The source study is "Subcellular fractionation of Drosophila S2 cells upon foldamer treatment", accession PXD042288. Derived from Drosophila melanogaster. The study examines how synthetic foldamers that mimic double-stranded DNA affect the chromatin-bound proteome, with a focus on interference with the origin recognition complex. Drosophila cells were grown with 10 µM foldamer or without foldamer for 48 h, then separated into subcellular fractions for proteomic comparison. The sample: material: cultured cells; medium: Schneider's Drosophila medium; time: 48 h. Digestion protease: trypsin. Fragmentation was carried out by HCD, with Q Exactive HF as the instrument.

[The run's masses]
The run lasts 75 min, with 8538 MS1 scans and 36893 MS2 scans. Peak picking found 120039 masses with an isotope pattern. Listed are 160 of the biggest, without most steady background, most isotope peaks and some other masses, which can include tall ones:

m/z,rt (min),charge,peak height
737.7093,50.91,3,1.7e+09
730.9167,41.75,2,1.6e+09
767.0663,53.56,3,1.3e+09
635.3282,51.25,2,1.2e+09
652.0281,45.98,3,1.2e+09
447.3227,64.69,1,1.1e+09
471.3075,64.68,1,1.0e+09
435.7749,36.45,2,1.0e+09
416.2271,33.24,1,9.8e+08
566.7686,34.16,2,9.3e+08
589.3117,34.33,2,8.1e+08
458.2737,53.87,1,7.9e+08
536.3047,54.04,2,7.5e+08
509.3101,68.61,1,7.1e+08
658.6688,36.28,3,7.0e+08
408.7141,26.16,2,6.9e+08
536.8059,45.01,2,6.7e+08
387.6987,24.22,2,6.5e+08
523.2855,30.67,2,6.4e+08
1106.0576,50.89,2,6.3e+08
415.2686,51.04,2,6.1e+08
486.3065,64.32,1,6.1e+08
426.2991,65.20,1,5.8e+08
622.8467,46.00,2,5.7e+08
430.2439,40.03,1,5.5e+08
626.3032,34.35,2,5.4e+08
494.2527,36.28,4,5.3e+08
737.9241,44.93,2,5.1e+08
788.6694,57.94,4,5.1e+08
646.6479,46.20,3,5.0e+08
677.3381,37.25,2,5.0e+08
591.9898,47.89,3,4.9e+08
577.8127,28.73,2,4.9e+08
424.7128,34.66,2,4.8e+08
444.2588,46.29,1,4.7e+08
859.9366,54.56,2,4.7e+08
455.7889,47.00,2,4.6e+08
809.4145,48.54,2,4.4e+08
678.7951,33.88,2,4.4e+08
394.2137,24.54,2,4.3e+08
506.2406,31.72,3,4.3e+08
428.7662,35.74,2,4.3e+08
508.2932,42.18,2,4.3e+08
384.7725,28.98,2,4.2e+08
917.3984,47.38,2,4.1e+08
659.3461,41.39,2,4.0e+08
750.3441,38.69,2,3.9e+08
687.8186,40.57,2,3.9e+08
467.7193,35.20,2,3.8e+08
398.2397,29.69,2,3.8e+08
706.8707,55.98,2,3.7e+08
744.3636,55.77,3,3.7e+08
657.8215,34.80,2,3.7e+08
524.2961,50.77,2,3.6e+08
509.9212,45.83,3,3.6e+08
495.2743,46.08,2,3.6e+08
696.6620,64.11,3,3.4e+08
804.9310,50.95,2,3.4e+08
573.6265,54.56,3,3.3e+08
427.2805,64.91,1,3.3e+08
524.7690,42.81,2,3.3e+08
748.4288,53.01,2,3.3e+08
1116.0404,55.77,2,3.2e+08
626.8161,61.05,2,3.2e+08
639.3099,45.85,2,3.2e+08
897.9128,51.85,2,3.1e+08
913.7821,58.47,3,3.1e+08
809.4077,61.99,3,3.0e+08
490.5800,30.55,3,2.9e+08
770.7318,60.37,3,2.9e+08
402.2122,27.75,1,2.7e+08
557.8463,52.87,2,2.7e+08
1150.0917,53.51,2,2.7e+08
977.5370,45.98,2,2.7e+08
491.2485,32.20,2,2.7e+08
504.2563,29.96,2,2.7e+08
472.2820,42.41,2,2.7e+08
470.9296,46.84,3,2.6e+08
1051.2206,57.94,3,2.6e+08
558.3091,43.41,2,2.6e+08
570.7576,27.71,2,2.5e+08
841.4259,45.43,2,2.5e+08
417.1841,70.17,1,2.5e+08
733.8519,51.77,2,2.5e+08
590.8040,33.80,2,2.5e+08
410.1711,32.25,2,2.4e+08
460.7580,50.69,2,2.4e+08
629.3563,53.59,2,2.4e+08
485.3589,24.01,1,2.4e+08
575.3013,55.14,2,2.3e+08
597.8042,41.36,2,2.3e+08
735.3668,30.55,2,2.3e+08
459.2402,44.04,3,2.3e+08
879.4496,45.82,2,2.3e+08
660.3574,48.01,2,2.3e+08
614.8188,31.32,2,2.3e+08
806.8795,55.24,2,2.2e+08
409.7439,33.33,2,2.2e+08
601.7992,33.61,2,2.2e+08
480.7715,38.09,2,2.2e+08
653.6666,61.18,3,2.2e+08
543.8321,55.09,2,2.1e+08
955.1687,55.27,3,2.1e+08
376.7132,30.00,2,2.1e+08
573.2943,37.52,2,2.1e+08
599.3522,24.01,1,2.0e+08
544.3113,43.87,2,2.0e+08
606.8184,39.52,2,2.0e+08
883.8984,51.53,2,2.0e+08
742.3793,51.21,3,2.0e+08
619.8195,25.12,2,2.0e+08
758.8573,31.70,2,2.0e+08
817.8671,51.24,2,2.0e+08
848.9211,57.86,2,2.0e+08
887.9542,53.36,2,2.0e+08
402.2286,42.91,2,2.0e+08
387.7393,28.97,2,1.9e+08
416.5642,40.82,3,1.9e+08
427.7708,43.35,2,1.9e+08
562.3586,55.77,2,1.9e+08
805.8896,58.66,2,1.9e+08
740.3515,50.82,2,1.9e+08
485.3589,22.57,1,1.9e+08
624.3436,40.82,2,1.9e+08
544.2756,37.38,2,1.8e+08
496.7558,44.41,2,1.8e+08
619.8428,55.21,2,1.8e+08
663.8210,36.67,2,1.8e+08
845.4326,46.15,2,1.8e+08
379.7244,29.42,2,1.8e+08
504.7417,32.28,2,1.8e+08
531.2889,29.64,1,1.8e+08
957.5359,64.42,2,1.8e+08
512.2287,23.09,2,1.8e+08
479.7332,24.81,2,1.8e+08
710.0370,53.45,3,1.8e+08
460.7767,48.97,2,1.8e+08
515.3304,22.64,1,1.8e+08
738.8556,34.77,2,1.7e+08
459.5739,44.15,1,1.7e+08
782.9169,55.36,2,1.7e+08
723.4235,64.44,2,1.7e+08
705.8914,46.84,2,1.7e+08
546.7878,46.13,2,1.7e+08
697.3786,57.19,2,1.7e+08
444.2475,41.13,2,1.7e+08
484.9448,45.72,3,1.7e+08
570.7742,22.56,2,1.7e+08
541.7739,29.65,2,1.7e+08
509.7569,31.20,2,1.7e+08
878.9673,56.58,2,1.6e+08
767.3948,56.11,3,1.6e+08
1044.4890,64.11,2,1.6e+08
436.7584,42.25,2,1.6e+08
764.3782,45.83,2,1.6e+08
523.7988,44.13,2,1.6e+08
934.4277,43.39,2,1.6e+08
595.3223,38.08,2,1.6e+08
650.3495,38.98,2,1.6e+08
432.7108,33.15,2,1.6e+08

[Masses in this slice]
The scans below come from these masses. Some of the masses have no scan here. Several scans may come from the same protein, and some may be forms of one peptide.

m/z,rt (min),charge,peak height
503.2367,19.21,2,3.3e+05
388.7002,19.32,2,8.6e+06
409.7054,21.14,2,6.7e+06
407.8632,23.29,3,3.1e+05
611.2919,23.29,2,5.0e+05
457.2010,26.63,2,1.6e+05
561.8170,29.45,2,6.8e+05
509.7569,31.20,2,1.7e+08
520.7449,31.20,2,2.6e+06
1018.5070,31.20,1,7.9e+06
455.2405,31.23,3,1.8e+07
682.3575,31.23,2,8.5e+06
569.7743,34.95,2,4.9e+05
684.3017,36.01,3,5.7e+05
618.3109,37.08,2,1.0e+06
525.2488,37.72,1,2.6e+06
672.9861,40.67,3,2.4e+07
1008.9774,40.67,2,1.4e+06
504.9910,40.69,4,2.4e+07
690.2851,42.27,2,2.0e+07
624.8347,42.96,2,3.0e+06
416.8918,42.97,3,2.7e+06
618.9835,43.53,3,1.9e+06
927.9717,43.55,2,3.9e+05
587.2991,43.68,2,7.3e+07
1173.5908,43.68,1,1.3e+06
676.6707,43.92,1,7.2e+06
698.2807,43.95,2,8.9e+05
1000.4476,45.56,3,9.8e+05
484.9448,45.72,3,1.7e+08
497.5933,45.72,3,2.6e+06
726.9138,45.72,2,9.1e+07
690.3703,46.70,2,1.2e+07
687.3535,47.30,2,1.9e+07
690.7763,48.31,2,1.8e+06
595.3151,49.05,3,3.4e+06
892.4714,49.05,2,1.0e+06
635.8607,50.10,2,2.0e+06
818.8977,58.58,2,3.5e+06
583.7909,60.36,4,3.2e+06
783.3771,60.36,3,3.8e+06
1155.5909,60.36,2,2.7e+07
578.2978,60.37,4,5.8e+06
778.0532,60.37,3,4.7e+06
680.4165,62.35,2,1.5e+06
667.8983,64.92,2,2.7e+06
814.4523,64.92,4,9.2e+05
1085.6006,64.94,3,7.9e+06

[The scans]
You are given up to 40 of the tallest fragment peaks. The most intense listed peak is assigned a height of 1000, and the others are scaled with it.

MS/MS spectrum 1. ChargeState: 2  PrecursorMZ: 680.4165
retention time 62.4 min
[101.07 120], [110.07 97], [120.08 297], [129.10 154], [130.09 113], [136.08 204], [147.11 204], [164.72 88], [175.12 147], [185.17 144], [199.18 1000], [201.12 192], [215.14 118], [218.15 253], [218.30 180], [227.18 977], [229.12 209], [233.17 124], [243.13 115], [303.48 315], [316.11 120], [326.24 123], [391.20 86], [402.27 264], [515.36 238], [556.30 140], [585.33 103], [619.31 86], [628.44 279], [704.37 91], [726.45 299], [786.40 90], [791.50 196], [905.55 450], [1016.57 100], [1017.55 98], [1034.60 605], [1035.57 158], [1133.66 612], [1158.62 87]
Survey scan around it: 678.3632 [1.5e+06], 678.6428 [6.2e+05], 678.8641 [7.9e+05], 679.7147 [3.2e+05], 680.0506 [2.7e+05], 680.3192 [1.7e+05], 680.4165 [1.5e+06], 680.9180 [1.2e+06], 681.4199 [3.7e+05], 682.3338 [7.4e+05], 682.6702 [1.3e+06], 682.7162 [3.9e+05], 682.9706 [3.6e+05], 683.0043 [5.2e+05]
Proposed sequence: LLVENYLIAIAK
How sure: confident, 99%
Assigned peaks:
  199.18 a2
  227.18 b2
  1133.66 y10
  1034.60 y9
  905.55 y8
  628.44 y6
  402.27 y4
  218.15 y2
  515.36 y5
  229.12 internal VE
  136.08 immonium Y
  147.11 y1
  791.50 y7
  201.12 y2-NH3
  129.10 y1-H2O
  326.24 b3
  130.09 y1-NH3
  1016.57 y9-H2O
  391.20 internal NYL

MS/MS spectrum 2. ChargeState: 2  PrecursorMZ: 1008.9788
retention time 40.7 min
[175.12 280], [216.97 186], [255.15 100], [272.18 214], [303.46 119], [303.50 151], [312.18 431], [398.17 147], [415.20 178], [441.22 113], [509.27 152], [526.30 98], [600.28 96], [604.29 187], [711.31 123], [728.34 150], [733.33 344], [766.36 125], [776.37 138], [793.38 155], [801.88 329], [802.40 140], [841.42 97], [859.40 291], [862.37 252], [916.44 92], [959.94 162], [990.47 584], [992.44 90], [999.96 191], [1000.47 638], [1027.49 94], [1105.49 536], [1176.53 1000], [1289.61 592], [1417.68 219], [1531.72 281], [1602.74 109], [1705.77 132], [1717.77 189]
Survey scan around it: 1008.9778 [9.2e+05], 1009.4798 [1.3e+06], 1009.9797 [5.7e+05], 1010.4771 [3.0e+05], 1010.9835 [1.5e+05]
Proposed sequence: WLDANQLADKEEYEHR
How sure: confident, 99%
Assigned peaks:
  1176.53 y9
  1000.47 precursor-NH3^2
  1289.61 y10
  990.47 y7
  1105.49 y8
  312.18 y2
  733.33 y5
  801.88 y13^2
  859.40 y14^2
  1531.72 y12
  175.12 y1
  862.37 y6
  1417.68 y11
  272.18 a2
  999.96 precursor-H2O^2
  1717.77 y14
  604.29 y4
  415.20 b3
  793.38 y13-NH3^2
  728.34 b6
  1705.77 b14
  766.36 y12^2
  711.31 b6-NH3
  441.22 y3
  1602.74 y13
  841.42 b7
  600.28 b5
  1027.49 b9

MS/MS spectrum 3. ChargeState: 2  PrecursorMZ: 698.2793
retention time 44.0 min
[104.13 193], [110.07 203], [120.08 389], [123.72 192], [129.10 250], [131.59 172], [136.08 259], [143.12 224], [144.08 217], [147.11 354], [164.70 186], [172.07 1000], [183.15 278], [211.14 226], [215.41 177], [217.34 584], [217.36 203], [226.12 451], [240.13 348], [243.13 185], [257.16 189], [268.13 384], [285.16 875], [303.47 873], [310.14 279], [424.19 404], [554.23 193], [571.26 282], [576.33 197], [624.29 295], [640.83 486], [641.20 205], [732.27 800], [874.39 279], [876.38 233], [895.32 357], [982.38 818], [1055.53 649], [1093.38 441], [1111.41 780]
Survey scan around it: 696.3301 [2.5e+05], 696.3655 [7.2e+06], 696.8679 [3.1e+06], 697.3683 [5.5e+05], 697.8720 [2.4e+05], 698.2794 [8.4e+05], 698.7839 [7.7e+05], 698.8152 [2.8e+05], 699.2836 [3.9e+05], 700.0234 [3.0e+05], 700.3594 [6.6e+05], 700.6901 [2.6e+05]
Proposed sequence: NGLESYC[+58.0055]FNM[+31.9898]K
How sure: possible, 40%
Assigned peaks:
  172.07 b2
  285.16 b3
  982.38 y7
  732.27 y5
  1111.41 y8
  424.19 y3
  120.08 immonium F
  268.13 b3-NH3
  895.32 y6
  147.11 y1
  571.26 y4
  310.14 y2
  136.08 immonium Y
  129.10 y1-H2O
  144.08 a2
  554.23 y4-NH3
  257.16 a3
  243.13 internal LE

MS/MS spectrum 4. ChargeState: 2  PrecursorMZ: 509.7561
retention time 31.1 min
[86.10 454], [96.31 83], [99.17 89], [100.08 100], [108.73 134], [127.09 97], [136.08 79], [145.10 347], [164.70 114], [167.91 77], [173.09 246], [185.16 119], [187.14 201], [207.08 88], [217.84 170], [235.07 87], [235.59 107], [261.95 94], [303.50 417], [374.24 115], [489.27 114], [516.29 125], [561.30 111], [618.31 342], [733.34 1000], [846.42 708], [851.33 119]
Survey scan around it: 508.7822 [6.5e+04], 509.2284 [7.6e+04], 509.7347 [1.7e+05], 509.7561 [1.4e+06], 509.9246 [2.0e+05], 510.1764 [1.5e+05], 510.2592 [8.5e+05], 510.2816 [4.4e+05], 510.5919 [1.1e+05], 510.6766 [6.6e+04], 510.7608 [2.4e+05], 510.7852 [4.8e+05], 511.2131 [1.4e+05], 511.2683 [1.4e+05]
Proposed sequence: ATLDEDNLK
How sure: confident, 99%
Assigned peaks:
  733.34 y6
  846.42 y7
  86.10 immonium L/I
  145.10 a2
  618.31 y5
  173.09 b2
  374.24 y3
  489.27 y4

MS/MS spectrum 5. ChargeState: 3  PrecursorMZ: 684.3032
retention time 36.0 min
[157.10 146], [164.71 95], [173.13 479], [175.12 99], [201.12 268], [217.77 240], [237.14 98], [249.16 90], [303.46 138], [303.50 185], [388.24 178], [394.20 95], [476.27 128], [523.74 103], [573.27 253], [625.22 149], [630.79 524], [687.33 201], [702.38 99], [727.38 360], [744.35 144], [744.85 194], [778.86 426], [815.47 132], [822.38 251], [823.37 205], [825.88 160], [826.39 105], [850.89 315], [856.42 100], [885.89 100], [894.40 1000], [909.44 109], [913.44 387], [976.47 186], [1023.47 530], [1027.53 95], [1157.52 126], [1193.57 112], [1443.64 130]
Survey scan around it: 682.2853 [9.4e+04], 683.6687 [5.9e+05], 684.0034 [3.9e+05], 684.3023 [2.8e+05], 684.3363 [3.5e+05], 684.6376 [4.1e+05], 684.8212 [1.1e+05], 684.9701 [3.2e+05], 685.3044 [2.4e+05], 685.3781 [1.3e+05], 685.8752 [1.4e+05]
Proposed sequence: not identified

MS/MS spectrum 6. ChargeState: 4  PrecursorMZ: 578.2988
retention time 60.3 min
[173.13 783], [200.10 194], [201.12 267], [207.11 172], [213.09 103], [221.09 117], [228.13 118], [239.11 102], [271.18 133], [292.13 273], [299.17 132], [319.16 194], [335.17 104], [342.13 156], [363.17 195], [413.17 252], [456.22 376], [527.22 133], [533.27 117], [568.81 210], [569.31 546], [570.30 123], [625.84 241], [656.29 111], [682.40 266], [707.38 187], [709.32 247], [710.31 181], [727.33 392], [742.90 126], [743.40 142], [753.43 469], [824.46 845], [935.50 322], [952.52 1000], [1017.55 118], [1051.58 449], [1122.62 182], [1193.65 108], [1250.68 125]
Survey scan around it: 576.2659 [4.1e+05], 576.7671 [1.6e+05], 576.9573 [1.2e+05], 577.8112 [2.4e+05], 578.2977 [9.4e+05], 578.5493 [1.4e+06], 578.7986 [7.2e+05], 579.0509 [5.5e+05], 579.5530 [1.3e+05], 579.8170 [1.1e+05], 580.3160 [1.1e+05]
Proposed sequence: SINPDEAVAYGAAVQAAILHGDK
How sure: confident, 99%
Assigned peaks:
  952.52 y9
  824.46 y8
  173.13 a2
  569.31 y5
  753.43 y7
  1051.58 y10
  727.33 b7
  456.22 y4
  935.50 y9-NH3
  292.13 internal AYG
  201.12 b2
  682.40 y6
  413.17 internal PDEA
  709.32 b7-H2O
  625.84 y13^2
  363.17 internal AYGA
  200.10 internal QA
  319.16 y3
  707.38 y14^2
  1122.62 y11
  710.31 b7-NH3
  342.13 internal PDE
  743.40 y15^2 isotope
  299.17 internal AVQ
  742.90 y15^2
  1250.68 y13
  228.13 y6^3
  221.09 internal YG
  656.29 b6
  1193.65 y12
  213.09 internal PD

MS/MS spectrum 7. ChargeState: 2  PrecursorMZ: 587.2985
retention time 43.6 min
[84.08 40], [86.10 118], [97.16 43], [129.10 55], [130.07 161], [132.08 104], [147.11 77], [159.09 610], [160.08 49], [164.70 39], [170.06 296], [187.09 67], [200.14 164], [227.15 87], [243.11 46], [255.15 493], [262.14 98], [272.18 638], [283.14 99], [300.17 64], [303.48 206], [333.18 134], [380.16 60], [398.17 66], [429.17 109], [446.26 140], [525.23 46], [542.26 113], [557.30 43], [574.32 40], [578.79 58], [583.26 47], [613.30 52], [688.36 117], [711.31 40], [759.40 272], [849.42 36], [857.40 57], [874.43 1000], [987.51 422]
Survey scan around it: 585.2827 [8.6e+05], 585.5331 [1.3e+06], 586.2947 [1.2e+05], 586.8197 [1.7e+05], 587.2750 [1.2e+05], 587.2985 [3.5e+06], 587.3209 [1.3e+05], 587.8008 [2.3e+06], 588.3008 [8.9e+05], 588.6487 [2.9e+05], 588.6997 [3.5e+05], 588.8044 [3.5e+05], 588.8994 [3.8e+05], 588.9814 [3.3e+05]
Compared with scan 2, this peptide measures about 843.36 Da lighter. Shifted by that mass: scan 2's y10 to 446.26 (y4 here), y11 to 574.32 (y5 here), y12 to 688.36 (y6 here), y14 to 874.43 (y8 here).
Proposed sequence: WLDANQLADK
How sure: confident, 99%
Assigned peaks:
  874.43 y8
  272.18 a2
  159.09 immonium W
  987.51 y9
  759.40 y7
  446.26 y4
  333.18 y3
  86.10 immonium L/I
  688.36 y6
  429.17 internal DANQ
  262.14 y2
  147.11 y1
  300.17 b2
  578.79 precursor-NH3^2
  857.40 y8-NH3
  129.10 y1-H2O
  583.26 b5-NH3
  243.11 internal NQ
  557.30 y5-NH3
  711.31 b6-NH3
  84.08 immonium K-NH3
  574.32 y5

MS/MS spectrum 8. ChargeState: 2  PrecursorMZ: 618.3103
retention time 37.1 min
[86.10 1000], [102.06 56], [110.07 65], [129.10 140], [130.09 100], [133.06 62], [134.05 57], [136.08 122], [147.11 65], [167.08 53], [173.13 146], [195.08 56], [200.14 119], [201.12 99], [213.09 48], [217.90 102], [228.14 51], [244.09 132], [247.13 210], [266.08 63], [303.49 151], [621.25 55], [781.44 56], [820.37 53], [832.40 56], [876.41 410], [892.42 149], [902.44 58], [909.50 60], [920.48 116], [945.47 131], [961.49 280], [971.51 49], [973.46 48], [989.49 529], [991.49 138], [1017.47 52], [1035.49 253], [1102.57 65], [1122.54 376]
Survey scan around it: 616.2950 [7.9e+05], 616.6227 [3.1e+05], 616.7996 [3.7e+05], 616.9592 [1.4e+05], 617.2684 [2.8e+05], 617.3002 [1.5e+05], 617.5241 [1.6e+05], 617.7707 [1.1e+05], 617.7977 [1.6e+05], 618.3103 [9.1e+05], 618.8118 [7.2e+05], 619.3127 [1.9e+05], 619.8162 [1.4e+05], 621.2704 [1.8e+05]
Proposed sequence: ISDSDRTTILD
How sure: confident, 99%
Assigned peaks:
  86.10 immonium L/I
  989.49 b9
  876.41 b8
  1122.54 y10
  961.49 a9
  1035.49 y9
  247.13 y2
  173.13 a2
  920.48 y8
  201.12 b2
  1102.57 b10
  902.44 y8-H2O
  134.05 y1
  1017.47 y9-H2O

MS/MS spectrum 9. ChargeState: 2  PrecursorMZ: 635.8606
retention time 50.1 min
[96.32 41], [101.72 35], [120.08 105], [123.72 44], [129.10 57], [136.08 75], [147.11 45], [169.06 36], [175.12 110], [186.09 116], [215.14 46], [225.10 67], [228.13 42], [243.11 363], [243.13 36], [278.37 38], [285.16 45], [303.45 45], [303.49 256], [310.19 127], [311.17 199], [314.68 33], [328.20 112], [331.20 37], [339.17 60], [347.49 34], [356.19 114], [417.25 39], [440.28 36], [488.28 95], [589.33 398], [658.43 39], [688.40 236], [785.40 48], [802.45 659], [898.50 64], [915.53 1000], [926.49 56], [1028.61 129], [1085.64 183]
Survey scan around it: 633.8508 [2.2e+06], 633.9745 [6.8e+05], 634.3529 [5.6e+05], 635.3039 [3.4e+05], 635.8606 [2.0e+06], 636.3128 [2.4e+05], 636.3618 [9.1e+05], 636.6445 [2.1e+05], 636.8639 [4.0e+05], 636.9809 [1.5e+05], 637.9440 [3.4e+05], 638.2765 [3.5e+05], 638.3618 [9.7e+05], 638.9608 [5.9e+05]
Proposed sequence: ANGILNVTALER
How sure: confident, 99%
Assigned peaks:
  915.53 y8
  802.45 y7
  589.33 y5
  243.11 b3
  688.40 y6
  1085.64 y10
  1028.61 y9
  186.09 b2
  356.19 b4
  328.20 a4
  175.12 y1
  488.28 y4
  225.10 b3-H2O
  898.50 y8-NH3
  339.17 b4-NH3
  215.14 internal LE-CO
  285.16 internal NGI
  228.13 internal LN
  417.25 y3
  243.13 internal LE
  169.06 b2-NH3

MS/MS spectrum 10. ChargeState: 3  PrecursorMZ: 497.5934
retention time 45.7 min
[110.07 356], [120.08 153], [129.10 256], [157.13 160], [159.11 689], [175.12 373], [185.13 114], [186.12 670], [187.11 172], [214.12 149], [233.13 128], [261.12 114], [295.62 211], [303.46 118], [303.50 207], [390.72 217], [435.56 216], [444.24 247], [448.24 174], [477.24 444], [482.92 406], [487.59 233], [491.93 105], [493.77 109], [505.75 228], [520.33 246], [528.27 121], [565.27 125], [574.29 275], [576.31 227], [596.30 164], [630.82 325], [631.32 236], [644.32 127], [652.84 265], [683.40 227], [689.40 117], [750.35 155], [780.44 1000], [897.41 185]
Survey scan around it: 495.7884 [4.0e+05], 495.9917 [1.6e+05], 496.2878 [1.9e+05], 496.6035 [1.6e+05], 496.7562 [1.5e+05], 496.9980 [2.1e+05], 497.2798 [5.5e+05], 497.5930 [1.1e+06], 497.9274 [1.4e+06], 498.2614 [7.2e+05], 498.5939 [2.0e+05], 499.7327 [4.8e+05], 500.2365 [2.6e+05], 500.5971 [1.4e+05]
Proposed sequence: SVIHDIVLVGGSTR, carrying a calcium ion in place of two protons (+37.947 Da) at an undetermined site
How sure: probable, 90%
Assigned peaks:
  159.11 a2
  477.24 y5
  175.12 y1
  110.07 immonium H
  652.84 y12^2
  576.31 y6
  435.56 y12^3
  295.62 b5^2
  187.11 b2
  596.30 y11^2
  214.12 internal VGG
  644.32 y12-NH3^2
  689.40 y7

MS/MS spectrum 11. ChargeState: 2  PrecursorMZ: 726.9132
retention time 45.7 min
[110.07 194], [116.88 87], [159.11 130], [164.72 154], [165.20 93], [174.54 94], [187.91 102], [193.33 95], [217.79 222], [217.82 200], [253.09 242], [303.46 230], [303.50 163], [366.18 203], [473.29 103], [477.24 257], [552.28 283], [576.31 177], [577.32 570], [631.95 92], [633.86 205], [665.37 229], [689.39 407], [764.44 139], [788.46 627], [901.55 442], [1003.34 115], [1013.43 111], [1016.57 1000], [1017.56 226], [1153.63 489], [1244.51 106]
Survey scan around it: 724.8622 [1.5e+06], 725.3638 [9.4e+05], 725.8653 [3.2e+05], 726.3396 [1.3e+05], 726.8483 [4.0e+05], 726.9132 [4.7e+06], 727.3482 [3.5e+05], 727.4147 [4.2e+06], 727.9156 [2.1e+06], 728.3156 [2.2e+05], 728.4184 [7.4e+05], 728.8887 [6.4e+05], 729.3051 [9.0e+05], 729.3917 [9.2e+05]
Relative to scan 10, this peptide measures about 37.95 Da lighter. The peaks in common include that scan's y5, y6 and y7. Moved by the same mass, divided by the ion's charge: that scan's y11^2 to 577.32, y12^2 to 633.86.
Proposed sequence: SVIHDIVLVGGSTR
How sure: confident, 99%
Assigned peaks:
  1016.57 y10
  788.46 y8
  577.32 y11^2
  1153.63 y11
  901.55 y9
  689.39 y7
  552.28 b5
  477.24 y5
  253.09 internal HD
  665.37 b6
  633.86 y12^2
  366.18 internal IHD
  110.07 immonium H
  576.31 y6
  764.44 b7
  159.11 a2

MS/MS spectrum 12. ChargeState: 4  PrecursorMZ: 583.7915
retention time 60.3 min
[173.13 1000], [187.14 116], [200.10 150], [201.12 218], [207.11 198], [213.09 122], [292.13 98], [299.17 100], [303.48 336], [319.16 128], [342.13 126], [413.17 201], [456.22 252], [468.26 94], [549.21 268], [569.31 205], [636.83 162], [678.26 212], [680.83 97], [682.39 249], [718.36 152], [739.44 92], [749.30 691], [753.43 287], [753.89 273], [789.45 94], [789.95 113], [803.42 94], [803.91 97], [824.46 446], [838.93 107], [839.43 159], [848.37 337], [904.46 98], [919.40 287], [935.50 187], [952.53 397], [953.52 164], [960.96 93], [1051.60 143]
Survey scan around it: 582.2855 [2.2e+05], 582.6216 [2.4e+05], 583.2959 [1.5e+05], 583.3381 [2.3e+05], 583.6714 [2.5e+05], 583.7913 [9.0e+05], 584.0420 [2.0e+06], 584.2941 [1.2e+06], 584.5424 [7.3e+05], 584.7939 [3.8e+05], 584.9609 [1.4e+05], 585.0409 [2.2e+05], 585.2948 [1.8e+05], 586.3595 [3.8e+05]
Compared with scan 6, the neutral mass is about 21.97 Da heavier. Recurring here: that scan's y3, y4, y5, y6, y7, y8, y9 and y10. Moved by the same mass: that scan's b6 to 678.26, b7 to 749.30.
Proposed sequence: SINPDEAVAYGAAVQAAILHGDK, carrying a sodium ion in place of a proton (+21.982 Da) at an undetermined site
How sure: probable, 90%
Assigned peaks:
  173.13 a2
  749.30 b7
  824.46 y8
  952.53 y9
  848.37 b8
  753.43 y7
  919.40 b9
  456.22 y4
  682.39 y6
  201.12 b2
  678.26 b6
  569.31 y5
  935.50 y9-NH3
  200.10 internal QA
  1051.60 y10
  319.16 y3
  213.09 internal PD
  299.17 internal AVQ
  292.13 internal AYG
  468.26 y9-NH3^2
  960.96 y19^2

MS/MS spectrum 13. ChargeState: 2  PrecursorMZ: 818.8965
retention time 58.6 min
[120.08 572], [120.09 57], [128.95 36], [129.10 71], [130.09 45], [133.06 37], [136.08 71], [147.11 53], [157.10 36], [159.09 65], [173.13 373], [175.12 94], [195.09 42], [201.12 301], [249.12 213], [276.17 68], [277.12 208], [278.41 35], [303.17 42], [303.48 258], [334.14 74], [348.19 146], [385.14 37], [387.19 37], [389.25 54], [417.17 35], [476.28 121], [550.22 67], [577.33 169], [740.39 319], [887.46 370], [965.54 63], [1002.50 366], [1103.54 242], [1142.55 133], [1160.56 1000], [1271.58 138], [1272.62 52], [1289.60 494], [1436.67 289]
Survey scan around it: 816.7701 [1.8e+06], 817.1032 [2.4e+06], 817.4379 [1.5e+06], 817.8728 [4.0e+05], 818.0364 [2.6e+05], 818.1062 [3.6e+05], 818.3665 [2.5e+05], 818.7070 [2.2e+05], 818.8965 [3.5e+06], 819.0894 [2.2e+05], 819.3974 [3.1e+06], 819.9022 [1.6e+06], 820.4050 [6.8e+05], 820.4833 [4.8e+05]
Proposed sequence: SLFEGTDFYTSITR
How sure: confident, 99%
Assigned peaks:
  1160.56 y10
  120.08 immonium F
  1289.60 y11
  173.13 a2
  887.46 y7
  1002.50 y8
  740.39 y6
  201.12 b2
  1436.67 y12
  1103.54 y9
  249.12 internal FE-CO
  277.12 internal FE
  577.33 y5
  348.19 b3
  1271.58 y11-H2O
  1142.55 y10-H2O
  476.28 y4
  175.12 y1
  334.14 internal FEG
  136.08 immonium Y
  276.17 y2
  389.25 y3

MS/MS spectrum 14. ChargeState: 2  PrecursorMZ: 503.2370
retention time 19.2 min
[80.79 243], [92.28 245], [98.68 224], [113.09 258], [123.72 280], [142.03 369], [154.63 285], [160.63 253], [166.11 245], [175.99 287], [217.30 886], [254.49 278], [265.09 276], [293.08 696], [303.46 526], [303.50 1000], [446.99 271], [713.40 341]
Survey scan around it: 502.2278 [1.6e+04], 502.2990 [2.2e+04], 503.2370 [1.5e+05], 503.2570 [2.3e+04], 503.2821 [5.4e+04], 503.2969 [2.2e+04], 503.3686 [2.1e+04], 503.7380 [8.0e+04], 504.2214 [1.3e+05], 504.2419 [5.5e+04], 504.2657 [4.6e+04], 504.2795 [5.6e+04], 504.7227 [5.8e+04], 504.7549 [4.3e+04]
Proposed sequence: no confident match

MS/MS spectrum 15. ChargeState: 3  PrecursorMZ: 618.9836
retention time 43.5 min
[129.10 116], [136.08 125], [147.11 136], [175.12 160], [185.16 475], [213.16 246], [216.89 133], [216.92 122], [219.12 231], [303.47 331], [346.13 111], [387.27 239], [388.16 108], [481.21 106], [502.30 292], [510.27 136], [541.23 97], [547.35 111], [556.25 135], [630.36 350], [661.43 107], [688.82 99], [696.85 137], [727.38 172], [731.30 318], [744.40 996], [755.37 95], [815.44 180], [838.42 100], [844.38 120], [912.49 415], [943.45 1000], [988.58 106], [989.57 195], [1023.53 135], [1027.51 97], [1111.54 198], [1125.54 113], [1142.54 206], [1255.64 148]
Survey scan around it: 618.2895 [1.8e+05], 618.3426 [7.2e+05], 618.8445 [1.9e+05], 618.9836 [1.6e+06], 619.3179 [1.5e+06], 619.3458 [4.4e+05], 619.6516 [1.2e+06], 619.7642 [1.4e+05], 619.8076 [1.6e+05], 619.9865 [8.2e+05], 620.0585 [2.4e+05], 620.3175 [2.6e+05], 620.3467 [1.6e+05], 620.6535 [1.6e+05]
Proposed sequence: VLYSHLDDPANQDIVR
How sure: confident, 99%
Assigned peaks:
  943.45 b8
  744.40 y6
  185.16 a2
  912.49 y8
  630.36 y5
  502.30 y4
  213.16 b2
  387.27 y3
  1142.54 y10
  1111.54 b10
  815.44 y7
  727.38 y6-NH3
  175.12 y1
  1255.64 y11
  696.85 y12^2
  136.08 immonium Y
  388.16 internal YSH
  1027.51 y9

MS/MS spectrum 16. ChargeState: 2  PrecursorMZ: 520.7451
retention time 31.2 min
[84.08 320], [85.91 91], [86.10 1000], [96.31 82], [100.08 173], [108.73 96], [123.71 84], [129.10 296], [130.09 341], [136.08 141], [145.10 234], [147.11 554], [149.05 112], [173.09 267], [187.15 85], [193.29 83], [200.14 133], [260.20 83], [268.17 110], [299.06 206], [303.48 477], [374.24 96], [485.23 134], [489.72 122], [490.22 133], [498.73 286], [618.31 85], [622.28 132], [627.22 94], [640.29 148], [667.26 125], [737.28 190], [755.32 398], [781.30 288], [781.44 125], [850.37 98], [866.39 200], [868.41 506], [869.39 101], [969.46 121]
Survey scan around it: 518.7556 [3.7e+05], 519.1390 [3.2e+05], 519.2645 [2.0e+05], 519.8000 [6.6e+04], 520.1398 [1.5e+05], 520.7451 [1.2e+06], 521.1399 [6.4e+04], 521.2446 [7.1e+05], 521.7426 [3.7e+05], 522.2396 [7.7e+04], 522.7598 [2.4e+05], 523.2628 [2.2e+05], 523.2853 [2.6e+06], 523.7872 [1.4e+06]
Compared with scan 4, the neutral mass is about 21.98 Da heavier. Shared peaks include that scan's b2 and y3. Shifted by that mass: scan 4's y5 to 640.29, y6 to 755.32, y7 to 868.41.
Proposed sequence: ATLDEDNLK, carrying a sodium ion in place of a proton (+21.982 Da) at an undetermined site
How sure: probable, 90%
Assigned peaks:
  86.10 immonium L/I
  147.11 y1
  868.41 y7
  755.32 y6
  130.09 y1-NH3
  84.08 immonium K-NH3
  129.10 y1-H2O
  781.30 b7
  173.09 b2
  145.10 a2
  640.29 y5
  485.23 y8^2
  622.28 y5-H2O
  667.26 b6
  969.46 y8
  268.17 b3-H2O
  374.24 y3
  260.20 y2

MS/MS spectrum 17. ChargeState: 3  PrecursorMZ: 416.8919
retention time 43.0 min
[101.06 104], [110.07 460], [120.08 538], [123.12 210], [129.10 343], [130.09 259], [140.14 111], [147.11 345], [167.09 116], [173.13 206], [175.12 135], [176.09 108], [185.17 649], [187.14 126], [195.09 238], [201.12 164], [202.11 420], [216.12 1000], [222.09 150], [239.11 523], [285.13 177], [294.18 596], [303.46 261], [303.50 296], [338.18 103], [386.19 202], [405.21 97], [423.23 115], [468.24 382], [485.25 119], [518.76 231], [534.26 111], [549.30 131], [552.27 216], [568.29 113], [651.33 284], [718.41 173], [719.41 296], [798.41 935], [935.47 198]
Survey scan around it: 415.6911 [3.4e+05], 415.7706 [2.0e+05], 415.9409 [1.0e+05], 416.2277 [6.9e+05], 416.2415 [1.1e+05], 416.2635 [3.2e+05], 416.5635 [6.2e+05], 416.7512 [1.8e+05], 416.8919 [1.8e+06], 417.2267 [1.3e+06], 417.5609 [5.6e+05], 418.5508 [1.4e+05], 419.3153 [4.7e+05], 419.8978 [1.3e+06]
Proposed sequence: LVTHFVQ[Deamidated]EFK
How sure: confident, 99%
Assigned peaks:
  798.41 y6
  185.17 a2
  294.18 y2
  120.08 immonium F
  239.11 internal TH
  110.07 immonium H
  468.24 y7^2
  147.11 y1
  129.10 y1-H2O
  651.33 y5
  130.09 y1-NH3
  518.76 y8^2
  552.27 y4
  173.13 internal VT-CO
  386.19 internal THF
  935.47 y7
  285.13 internal HF
  201.12 internal VT
  485.25 internal VTHF
  423.23 y3
  568.29 y9^2
  534.26 y4-H2O
  338.18 internal VTH
  405.21 y3-H2O

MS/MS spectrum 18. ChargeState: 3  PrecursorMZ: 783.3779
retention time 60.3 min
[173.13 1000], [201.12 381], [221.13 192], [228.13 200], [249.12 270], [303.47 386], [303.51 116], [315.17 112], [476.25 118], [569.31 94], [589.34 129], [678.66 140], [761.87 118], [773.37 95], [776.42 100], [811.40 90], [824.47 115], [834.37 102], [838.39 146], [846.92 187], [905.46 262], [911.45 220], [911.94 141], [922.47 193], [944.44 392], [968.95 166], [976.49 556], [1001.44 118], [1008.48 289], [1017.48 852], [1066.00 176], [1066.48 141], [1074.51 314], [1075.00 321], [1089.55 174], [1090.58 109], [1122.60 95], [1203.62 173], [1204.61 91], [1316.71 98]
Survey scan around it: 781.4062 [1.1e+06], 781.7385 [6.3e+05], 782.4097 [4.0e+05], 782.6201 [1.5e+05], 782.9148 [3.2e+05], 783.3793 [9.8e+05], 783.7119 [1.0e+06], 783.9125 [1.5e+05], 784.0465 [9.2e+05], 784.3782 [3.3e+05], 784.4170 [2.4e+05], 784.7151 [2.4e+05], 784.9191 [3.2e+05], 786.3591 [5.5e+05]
Proposed sequence: no peptide assigned

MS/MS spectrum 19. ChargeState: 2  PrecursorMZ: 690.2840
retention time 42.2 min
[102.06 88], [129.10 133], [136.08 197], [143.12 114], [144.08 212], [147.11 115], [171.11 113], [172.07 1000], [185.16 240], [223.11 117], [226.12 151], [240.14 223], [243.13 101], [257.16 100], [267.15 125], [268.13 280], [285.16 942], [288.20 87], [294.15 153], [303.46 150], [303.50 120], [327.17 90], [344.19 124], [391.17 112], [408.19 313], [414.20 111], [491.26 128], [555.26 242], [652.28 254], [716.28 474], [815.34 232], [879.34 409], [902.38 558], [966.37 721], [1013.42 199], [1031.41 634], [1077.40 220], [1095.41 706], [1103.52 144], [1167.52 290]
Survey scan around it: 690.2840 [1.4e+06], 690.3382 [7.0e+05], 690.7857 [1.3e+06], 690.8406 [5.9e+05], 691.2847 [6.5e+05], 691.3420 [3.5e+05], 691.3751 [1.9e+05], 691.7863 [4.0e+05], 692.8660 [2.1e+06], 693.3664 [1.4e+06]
Proposed sequence: NGLESYC[+58.0055]FNM[+15.9949]K
How sure: probable, 90%
Assigned peaks:
  172.07 b2
  285.16 b3
  966.37 y7
  1095.41 y8
  1031.41 y8-CH4SO
  902.38 y7-CH4SO
  716.28 y5
  879.34 y6
  408.19 y3
  268.13 b3-NH3
  652.28 y5-CH4SO
  555.26 y4
  815.34 y6-CH4SO
  1077.40 y8-H2O
  144.08 a2
  136.08 immonium Y
  294.15 y2
  129.10 y1-H2O
  491.26 y4-CH4SO
  267.15 b3-H2O
  344.19 y3-CH4SO
  147.11 y1
  143.12 internal GL-CO
  171.11 internal GL
  391.17 y3-NH3
  414.20 b4
  243.13 internal LE
  257.16 a3
  102.06 immonium E

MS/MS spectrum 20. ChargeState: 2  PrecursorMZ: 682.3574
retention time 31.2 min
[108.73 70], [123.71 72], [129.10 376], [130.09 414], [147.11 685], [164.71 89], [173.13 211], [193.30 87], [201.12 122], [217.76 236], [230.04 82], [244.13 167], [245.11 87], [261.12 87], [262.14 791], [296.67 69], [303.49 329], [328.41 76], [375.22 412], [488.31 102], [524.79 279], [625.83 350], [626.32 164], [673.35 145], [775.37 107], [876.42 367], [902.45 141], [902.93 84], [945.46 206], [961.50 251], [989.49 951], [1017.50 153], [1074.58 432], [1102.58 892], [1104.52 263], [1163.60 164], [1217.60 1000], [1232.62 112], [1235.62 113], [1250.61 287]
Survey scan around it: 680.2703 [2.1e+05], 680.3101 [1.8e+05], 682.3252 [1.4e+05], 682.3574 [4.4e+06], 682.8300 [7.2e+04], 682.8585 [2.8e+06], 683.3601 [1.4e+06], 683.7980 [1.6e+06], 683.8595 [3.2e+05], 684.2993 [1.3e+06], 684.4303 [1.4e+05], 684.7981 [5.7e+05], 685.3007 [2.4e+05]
Against scan 8, this peptide measures about 128.09 Da heavier. Recurring here: that scan's b2, b8, b9 and b10. Moved by the same mass: that scan's y1 to 262.14 (y2 here), y2 to 375.22 (y3 here), y9 to 1163.60 (y10 here), y10 to 1250.61 (y11 here).
Proposed sequence: ISDSDRTTILDK
How sure: confident, 99%
Assigned peaks:
  1217.60 b11
  989.49 b9
  1102.58 b10
  262.14 y2
  147.11 y1
  1074.58 a10
  130.09 y1-NH3
  375.22 y3
  129.10 y1-H2O
  876.42 b8
  1250.61 y11
  524.79 y9^2
  961.50 a9
  173.13 a2
  244.13 y2-H2O
  1163.60 y10
  673.35 precursor-H2O^2
  201.12 b2
  1232.62 y11-H2O
  775.37 b7
  488.31 y4
  245.11 y2-NH3

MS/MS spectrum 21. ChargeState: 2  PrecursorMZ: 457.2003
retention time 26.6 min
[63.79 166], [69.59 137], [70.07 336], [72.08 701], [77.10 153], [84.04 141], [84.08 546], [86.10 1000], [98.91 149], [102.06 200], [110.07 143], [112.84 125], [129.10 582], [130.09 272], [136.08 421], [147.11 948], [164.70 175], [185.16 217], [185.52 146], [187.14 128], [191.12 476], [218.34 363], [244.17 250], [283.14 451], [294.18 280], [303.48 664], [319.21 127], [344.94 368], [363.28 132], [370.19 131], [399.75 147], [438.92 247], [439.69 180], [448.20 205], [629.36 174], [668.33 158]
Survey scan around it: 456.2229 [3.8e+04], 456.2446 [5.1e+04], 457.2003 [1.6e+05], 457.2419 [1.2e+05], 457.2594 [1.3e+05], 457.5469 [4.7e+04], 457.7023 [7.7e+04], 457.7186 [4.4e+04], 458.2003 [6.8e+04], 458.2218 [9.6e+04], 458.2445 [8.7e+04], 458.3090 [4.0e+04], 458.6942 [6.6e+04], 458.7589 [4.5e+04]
Proposed sequence: no peptide assigned

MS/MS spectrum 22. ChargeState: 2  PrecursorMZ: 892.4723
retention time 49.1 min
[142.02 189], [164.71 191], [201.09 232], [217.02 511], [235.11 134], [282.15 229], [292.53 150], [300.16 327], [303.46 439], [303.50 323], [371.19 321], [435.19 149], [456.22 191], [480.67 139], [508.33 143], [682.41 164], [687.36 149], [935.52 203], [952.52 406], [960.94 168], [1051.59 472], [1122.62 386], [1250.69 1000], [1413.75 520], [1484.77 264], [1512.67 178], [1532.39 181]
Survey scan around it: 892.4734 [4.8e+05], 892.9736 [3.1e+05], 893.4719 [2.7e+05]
Relative to scan 6, this peptide measures about 526.24 Da lighter. Shared peaks include that scan's y4, y9, y10, y11 and y13. Moved by the same mass: that scan's b7 to 201.09 (b2 here).
Proposed sequence: EAVAYGAAVQAAILHGDK
How sure: probable, 90%
Assigned peaks:
  1250.69 y13
  1413.75 y14
  1051.59 y10
  952.52 y9
  1122.62 y11
  300.16 b3
  371.19 b4
  1484.77 y15
  201.09 b2
  282.15 b3-H2O
  456.22 y4

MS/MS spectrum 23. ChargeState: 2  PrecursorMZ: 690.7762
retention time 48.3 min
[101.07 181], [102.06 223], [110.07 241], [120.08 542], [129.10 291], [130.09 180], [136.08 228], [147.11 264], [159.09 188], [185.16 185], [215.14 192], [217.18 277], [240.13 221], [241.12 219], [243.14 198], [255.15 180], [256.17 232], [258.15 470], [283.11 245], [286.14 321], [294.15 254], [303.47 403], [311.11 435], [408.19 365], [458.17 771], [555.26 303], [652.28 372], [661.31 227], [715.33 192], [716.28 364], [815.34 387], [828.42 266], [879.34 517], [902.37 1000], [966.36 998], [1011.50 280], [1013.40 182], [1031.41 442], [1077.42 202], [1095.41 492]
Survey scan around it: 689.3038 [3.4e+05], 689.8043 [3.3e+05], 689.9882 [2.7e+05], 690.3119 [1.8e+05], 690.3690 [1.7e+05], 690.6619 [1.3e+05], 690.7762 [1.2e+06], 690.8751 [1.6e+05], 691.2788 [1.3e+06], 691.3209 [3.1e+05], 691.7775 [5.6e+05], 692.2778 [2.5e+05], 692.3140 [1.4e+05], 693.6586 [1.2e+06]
Compared with scan 19, this peptide measures about 0.98 Da heavier. Recurring here: that scan's y1, y2, y3, y4, y5, y6, y7 and y8. Shifted by that mass: that scan's b3 to 286.14.
Proposed sequence: N[+0.9840]GLESYC[+58.0055]FNM[+15.9949]K
How sure: probable, 90%
Assigned peaks:
  966.36 y7
  120.08 immonium F
  879.34 y6
  1095.41 y8
  258.15 a3
  1031.41 y8-CH4SO
  815.34 y6-CH4SO
  652.28 y5-CH4SO
  408.19 y3
  716.28 y5
  286.14 b3
  555.26 y4
  129.10 y1-H2O
  147.11 y1
  294.15 y2
  136.08 immonium Y
  102.06 immonium E
  1077.42 y8-H2O
  243.14 internal LE
  215.14 internal LE-CO
  130.09 y1-NH3

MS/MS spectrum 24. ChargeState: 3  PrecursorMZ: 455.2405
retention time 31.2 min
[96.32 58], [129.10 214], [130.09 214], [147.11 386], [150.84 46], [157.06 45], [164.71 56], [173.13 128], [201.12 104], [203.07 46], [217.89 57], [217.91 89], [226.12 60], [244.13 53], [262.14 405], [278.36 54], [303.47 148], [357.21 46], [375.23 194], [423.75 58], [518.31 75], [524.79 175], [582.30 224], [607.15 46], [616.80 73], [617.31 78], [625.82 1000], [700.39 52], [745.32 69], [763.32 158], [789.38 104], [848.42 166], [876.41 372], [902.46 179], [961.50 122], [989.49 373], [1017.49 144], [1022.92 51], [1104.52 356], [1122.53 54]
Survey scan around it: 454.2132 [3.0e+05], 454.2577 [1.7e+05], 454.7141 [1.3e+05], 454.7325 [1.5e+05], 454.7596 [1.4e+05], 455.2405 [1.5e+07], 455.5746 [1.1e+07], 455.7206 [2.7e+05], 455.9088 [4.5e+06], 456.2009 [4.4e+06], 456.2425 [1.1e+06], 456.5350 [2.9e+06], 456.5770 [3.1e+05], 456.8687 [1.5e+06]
Same neutral mass as scan 20, at another charge and at about the same time. Recurring here: scan 20's b2, b8, b9, y1, y2, y3 and y9^2.
Proposed sequence: ISDSDRTTILDK
How sure: confident, 99%
Assigned peaks:
  625.82 y11^2
  262.14 y2
  147.11 y1
  989.49 b9
  876.41 b8
  582.30 y10^2
  129.10 y1-H2O
  130.09 y1-NH3
  375.23 y3
  524.79 y9^2
  848.42 a8
  173.13 a2
  961.50 a9
  201.12 b2
  423.75 y7^2
  244.13 y2-H2O
  203.07 internal SD
  357.21 y3-H2O

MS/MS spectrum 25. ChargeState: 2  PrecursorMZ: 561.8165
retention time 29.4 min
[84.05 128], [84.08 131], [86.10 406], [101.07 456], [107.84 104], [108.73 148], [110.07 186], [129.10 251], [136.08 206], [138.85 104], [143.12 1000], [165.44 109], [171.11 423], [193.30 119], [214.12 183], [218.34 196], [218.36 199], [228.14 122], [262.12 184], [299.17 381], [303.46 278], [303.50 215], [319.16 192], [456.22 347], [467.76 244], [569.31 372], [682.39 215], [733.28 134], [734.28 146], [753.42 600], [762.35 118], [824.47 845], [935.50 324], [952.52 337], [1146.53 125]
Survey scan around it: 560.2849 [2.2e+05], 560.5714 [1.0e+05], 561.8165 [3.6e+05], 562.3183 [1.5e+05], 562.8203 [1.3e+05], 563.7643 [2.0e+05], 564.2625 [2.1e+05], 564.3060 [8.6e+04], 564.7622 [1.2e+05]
Against scan 6, this peptide measures about 1187.55 Da lighter. Shared peaks include that scan's y3, y4, y5, y6, y7, y8 and y9.
Proposed sequence: AVQAAILHGDK
How sure: confident, 99%
Assigned peaks:
  143.12 a2
  824.47 y8
  753.42 y7
  101.07 immonium Q
  171.11 b2
  86.10 immonium L/I
  299.17 b3
  569.31 y5
  456.22 y4
  952.52 y9
  935.50 y9-NH3
  129.10 y1-H2O
  467.76 y9-H2O^2
  682.39 y6
  319.16 y3
  110.07 immonium H
  84.08 immonium K-NH3
  84.05 immonium Q-NH3
  228.14 internal VQ

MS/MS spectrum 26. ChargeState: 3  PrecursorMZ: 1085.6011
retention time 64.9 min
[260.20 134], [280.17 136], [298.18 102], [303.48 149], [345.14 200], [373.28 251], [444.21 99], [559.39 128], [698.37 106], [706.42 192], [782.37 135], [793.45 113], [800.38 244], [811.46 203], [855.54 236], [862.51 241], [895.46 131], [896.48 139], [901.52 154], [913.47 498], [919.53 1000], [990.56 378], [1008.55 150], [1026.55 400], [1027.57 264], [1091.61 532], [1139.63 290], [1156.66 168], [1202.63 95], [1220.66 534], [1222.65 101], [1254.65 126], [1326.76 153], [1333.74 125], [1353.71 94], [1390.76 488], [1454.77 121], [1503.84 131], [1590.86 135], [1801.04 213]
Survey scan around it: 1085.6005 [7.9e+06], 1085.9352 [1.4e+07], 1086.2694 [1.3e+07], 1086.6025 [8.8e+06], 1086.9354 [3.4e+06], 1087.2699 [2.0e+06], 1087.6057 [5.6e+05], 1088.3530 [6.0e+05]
Proposed sequence: SQEVQDLLLLDVTPLSLGIETAGGVM[Oxidation]SVLIK
How sure: confident, 99%
Assigned peaks:
  919.53 y9
  1220.66 y12
  1091.61 y11
  913.47 b8
  1390.76 y14
  1026.55 b9
  990.56 y10
  1139.63 b10
  373.28 y3
  800.38 b7
  862.51 y8
  1801.04 y18
  345.14 b3
  706.42 y6
  1156.66 y12-CH4SO
  901.52 y9-H2O
  1326.76 y14-CH4SO
  1008.55 b9-H2O
  280.17 internal VTP-H2O
  782.37 b7-H2O
  260.20 y2
  895.46 b8-H2O
  1503.84 y15
  559.39 y5
  1254.65 b11
  1333.74 y13
  1454.77 b13
  298.18 internal VTP
  444.21 b4
  1202.63 y12-H2O
  1353.71 b12

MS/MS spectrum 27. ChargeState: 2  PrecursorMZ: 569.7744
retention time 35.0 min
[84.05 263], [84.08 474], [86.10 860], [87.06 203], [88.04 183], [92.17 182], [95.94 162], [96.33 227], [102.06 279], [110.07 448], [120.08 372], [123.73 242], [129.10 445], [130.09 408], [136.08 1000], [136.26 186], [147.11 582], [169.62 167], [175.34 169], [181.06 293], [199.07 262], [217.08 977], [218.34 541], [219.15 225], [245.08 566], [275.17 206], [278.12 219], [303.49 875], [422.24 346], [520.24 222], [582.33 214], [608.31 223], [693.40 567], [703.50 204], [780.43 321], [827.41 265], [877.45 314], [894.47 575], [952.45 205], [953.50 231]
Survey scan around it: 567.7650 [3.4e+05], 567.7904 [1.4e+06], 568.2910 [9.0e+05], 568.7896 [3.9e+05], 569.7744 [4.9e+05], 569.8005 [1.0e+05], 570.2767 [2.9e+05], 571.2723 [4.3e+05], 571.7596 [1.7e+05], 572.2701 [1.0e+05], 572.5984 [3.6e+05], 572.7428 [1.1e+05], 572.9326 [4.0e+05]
Proposed sequence: DENSGTLFQK
How sure: confident, 99%
Assigned peaks:
  217.08 a2
  86.10 immonium L/I
  147.11 y1
  894.47 y8
  693.40 y6
  245.08 b2
  84.08 immonium K-NH3
  129.10 y1-H2O
  130.09 y1-NH3
  120.08 immonium F
  422.24 y3
  780.43 y7
  877.45 y8-NH3
  102.06 immonium E
  84.05 immonium E-H2O
  275.17 y2
  87.06 immonium N
  88.04 a1

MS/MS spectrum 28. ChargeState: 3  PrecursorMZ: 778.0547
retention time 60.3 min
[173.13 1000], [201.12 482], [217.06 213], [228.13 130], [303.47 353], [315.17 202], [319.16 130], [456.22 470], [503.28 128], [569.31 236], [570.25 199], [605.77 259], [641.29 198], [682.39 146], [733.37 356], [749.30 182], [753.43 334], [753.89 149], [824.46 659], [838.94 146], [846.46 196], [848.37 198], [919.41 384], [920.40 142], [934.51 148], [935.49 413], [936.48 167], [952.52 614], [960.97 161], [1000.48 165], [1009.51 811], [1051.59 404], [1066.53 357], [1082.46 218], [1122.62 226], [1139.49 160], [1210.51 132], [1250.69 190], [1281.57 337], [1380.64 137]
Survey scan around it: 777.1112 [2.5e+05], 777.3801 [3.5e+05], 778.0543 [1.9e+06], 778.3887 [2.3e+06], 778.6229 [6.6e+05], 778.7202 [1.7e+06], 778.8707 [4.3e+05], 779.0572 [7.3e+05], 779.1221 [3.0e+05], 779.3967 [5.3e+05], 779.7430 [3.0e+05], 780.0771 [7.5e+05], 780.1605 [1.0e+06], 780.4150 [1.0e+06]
The same neutral mass as scan 12, in a different charge state and at about the same time. A modification may sit on another residue here, which would move the fragments between the two sites. The peaks in common include that scan's y4, y5, y6, y7, y8, y9, y10 and y19^2.
Proposed sequence: SINPDEAVAYGAAVQAAILHGDK with a sodium ion in place of a proton (+21.982 Da) (unlocalised)
How sure: probable, 90%
Assigned peaks:
  173.13 a2
  1009.51 y20^2
  824.46 y8
  952.52 y9
  201.12 b2
  456.22 y4
  935.49 y9-NH3
  1051.59 y10
  919.41 b9
  1066.53 y21^2
  1281.57 b13
  753.43 y7
  569.31 y5
  1122.62 y11
  1082.46 b10
  315.17 b3
  848.37 b8
  1250.69 y13
  749.30 b7
  1000.48 y20-H2O^2
  960.97 y19^2
  1139.49 b11
  934.51 y9-H2O
  682.39 y6
  1380.64 b14
  1210.51 b12
  319.16 y3
  228.13 internal IN

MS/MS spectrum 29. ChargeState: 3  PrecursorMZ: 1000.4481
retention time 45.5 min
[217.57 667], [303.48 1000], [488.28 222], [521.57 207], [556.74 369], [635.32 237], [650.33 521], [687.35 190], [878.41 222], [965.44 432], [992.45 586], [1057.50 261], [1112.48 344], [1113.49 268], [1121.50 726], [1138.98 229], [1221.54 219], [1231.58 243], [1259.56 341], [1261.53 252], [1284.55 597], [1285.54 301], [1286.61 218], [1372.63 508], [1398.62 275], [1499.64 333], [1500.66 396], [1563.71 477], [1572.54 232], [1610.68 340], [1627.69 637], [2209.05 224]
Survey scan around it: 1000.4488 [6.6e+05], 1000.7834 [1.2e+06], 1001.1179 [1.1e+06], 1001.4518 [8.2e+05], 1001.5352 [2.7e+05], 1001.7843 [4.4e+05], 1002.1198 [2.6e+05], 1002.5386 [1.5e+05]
Proposed sequence: GHLDNISNNM[Oxidation]FIGATNYENNEM[Oxidation]NNIK
How sure: probable, 90%
Assigned peaks:
  1121.50 y9
  1627.69 y14
  1284.55 y10
  992.45 y8
  650.33 b6
  1372.63 b12
  1563.71 y14-CH4SO
  965.44 b9
  556.74 b10^2
  1112.48 b10
  1259.56 b11
  1610.68 y14-NH3
  1499.64 y12
  1057.50 y9-CH4SO
  635.32 y5
  878.41 y7
  488.28 y4

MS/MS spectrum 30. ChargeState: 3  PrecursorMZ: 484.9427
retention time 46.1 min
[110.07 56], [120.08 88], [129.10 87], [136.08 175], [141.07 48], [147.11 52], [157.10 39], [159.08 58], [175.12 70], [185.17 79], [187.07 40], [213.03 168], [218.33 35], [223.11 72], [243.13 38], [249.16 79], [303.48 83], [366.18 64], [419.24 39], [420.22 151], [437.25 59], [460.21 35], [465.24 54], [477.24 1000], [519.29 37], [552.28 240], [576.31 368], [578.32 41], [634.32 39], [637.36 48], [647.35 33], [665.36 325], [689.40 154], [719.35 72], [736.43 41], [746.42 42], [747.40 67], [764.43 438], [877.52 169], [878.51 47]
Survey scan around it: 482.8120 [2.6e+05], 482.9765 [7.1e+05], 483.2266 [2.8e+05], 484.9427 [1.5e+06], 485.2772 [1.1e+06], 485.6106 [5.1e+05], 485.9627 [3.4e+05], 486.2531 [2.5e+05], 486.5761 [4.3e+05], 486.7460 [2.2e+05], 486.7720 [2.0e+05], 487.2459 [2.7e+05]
Same neutral mass as scan 11, in a different charge state and at about the same time. Recurring here: scan 11's b5, b6, b7, y5, y6 and y7.
Proposed sequence: SVIHDIVLVGGSTR
How sure: confident, 99%
Assigned peaks:
  477.24 y5
  764.43 b7
  576.31 y6
  665.36 b6
  552.28 b5
  877.52 b8
  689.40 y7
  420.22 y4
  129.10 internal VG-CO
  175.12 y1
  366.18 internal IHD
  437.25 b4
  110.07 immonium H
  465.24 internal VIHD
  746.42 b7-H2O
  419.24 b4-H2O
  157.10 internal VG
  460.21 y5-NH3
  647.35 b6-H2O

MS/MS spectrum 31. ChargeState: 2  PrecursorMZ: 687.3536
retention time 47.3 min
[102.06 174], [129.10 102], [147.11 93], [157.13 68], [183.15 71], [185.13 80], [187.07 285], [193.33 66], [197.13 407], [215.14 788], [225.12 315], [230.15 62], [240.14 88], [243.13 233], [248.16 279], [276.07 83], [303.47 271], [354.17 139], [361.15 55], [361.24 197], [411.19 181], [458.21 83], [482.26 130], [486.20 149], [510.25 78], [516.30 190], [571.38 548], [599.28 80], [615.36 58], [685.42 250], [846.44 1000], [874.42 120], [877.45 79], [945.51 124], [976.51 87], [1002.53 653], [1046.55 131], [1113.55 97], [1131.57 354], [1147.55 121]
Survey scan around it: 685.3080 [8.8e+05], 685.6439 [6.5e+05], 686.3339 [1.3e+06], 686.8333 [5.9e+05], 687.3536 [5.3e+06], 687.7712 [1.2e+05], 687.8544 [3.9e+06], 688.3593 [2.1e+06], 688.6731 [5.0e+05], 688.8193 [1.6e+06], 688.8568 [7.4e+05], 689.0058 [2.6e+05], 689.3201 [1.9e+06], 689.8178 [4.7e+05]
Proposed sequence: ELEGVC[+58.0055]NPIITK
How sure: probable, 90%
Assigned peaks:
  846.44 y7
  215.14 a2
  1002.53 y9
  571.38 y5
  1131.57 y10
  225.12 b2-H2O
  187.07 internal EG
  248.16 y2
  685.42 y6
  243.13 b2
  361.24 y3
  411.19 b4-H2O
  102.06 a1
  486.20 internal C[+58.0055]NPI
  354.17 b3-H2O
  945.51 y8
  129.10 y1-H2O
  1113.55 y10-H2O
  147.11 y1
  276.07 internal C[+58.0055]N
  510.25 b5-H2O
  230.15 y2-H2O

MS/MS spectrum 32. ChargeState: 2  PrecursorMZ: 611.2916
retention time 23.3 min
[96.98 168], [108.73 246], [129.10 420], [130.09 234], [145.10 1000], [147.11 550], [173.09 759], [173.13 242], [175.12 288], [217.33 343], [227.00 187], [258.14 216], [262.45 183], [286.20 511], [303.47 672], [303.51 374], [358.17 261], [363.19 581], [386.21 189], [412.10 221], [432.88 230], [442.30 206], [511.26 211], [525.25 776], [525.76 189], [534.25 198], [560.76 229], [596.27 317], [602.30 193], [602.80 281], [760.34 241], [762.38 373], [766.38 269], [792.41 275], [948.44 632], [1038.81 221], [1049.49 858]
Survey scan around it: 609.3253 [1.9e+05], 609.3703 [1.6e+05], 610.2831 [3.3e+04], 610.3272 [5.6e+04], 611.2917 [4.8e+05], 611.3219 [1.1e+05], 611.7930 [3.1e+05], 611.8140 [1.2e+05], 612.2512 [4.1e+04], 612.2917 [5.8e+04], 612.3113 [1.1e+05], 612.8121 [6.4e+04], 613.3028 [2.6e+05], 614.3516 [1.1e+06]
Proposed sequence: TATGEHYVSEK
How sure: confident, 99%
Assigned peaks:
  145.10 a2
  1049.49 y9
  525.25 y9^2
  173.09 b2
  948.44 y8
  363.19 y3
  147.11 y1
  129.10 y1-H2O
  762.38 y6
  130.09 y1-NH3
  560.76 y10^2
  258.14 y2-H2O

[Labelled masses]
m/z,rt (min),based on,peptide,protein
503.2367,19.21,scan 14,not assigned,-
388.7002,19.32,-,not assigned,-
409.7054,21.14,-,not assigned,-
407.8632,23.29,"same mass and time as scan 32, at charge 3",TATGEHYVSEK,Ist1
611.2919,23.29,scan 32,TATGEHYVSEK,Ist1
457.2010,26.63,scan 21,not assigned,-
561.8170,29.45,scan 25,AVQAAILHGDK,Hsc70-4 (or a close relative)
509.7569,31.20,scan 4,ATLDEDNLK,Hsc70-4
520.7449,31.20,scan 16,ATLDEDNLK with a sodium ion in place of a proton (+21.982 Da) (unlocalised),Hsc70-4
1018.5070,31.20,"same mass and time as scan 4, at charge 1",ATLDEDNLK,Hsc70-4
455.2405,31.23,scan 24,ISDSDRTTILDK,Hsc70-4
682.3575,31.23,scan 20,ISDSDRTTILDK,Hsc70-4
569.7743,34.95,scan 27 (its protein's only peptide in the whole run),DENSGTLFQK,MED6 (rests on one peptide)
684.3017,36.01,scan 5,not assigned,-
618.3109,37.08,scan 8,ISDSDRTTILD,Hsc70-4
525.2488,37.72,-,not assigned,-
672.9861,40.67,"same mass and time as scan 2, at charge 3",WLDANQLADKEEYEHR,Hsc70-4
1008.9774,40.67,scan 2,WLDANQLADKEEYEHR,Hsc70-4
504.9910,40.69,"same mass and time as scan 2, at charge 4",WLDANQLADKEEYEHR,Hsc70-4
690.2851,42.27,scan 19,NGLESYC[+58.0055]FNM[+15.9949]K,Hsc70-4
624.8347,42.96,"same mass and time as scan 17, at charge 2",LVTHFVQ[Deamidated]EFK,Hsc70-4
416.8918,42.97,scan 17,LVTHFVQ[Deamidated]EFK,Hsc70-4
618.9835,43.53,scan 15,VLYSHLDDPANQDIVR,mAcon1
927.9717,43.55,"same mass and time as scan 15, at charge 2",VLYSHLDDPANQDIVR,mAcon1
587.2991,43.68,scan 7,WLDANQLADK,Hsc70-4
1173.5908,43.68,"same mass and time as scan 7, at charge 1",WLDANQLADK,Hsc70-4
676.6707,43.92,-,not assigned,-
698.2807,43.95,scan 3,NGLESYC[+58.0055]FNM[+31.9898]K (only a guess),"Hsc70-4, if the peptide is right"
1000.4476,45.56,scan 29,GHLDNISNNM[Oxidation]FIGATNYENNEM[Oxidation]NNIK,mAcon1
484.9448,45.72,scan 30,SVIHDIVLVGGSTR,Hsc70-4
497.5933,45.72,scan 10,"SVIHDIVLVGGSTR plus a calcium ion in place of two protons (+37.947 Da), site not determined",Hsc70-4
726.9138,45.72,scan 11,SVIHDIVLVGGSTR,Hsc70-4
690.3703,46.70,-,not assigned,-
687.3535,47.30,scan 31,ELEGVC[+58.0055]NPIITK,Hsc70-4
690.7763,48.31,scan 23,N[+0.9840]GLESYC[+58.0055]FNM[+15.9949]K,Hsc70-4
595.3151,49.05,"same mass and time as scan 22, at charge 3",EAVAYGAAVQAAILHGDK,Hsc70-4 (or a close relative)
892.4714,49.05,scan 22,EAVAYGAAVQAAILHGDK,Hsc70-4 (or a close relative)
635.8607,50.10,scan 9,ANGILNVTALER,Hsc70-4
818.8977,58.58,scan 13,SLFEGTDFYTSITR,Hsc70-4
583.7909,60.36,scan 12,"SINPDEAVAYGAAVQAAILHGDK plus a sodium ion in place of a proton (+21.982 Da), site not determined",Hsc70-4 (or a close relative)
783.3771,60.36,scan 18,not assigned,-
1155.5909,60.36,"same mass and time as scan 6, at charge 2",SINPDEAVAYGAAVQAAILHGDK,Hsc70-4 (or a close relative)
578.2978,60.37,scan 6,SINPDEAVAYGAAVQAAILHGDK,Hsc70-4 (or a close relative)
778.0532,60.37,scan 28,"SINPDEAVAYGAAVQAAILHGDK and a sodium ion in place of a proton (+21.982 Da), position not fixed by the fragments",Hsc70-4 (or a close relative)
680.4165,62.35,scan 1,LLVENYLIAIAK,Ist1
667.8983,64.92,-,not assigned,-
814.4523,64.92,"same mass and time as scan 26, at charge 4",SQEVQDLLLLDVTPLSLGIETAGGVM[Oxidation]SVLIK,Hsc70-4
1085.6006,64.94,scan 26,SQEVQDLLLLDVTPLSLGIETAGGVM[Oxidation]SVLIK,Hsc70-4

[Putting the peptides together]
- Scans 1 and 32: 2 peptides of IST1 homolog (Ist1, Q9VRY6). These scans cover residues 138-148 and 161-172 of its 417 residues.
- Scans 2, 4, 6, 7, 8, 9, 10, 11, 12, 13, 16, 17, 19, 20, 22, 23, 24, 25, 26, 28, 30 and 31: 15 peptides of Heat shock 70 kDa protein cognate 4 (Hsc70-4, P11147). These scans cover residues 237-246, 286-299, 329-342, 362-415, 482-493, 540-559, 562-573, 580-595 and 598-609 of its 651 residues. 3 of the peptides could also come from a close relative. Scan 3 may belong here too.
- Scans 15 and 29: 2 peptides of Aconitate hydratase, mitochondrial (mAcon1, Q9VIE8). These scans cover residues 76-91 and 616-641 of its 787 residues.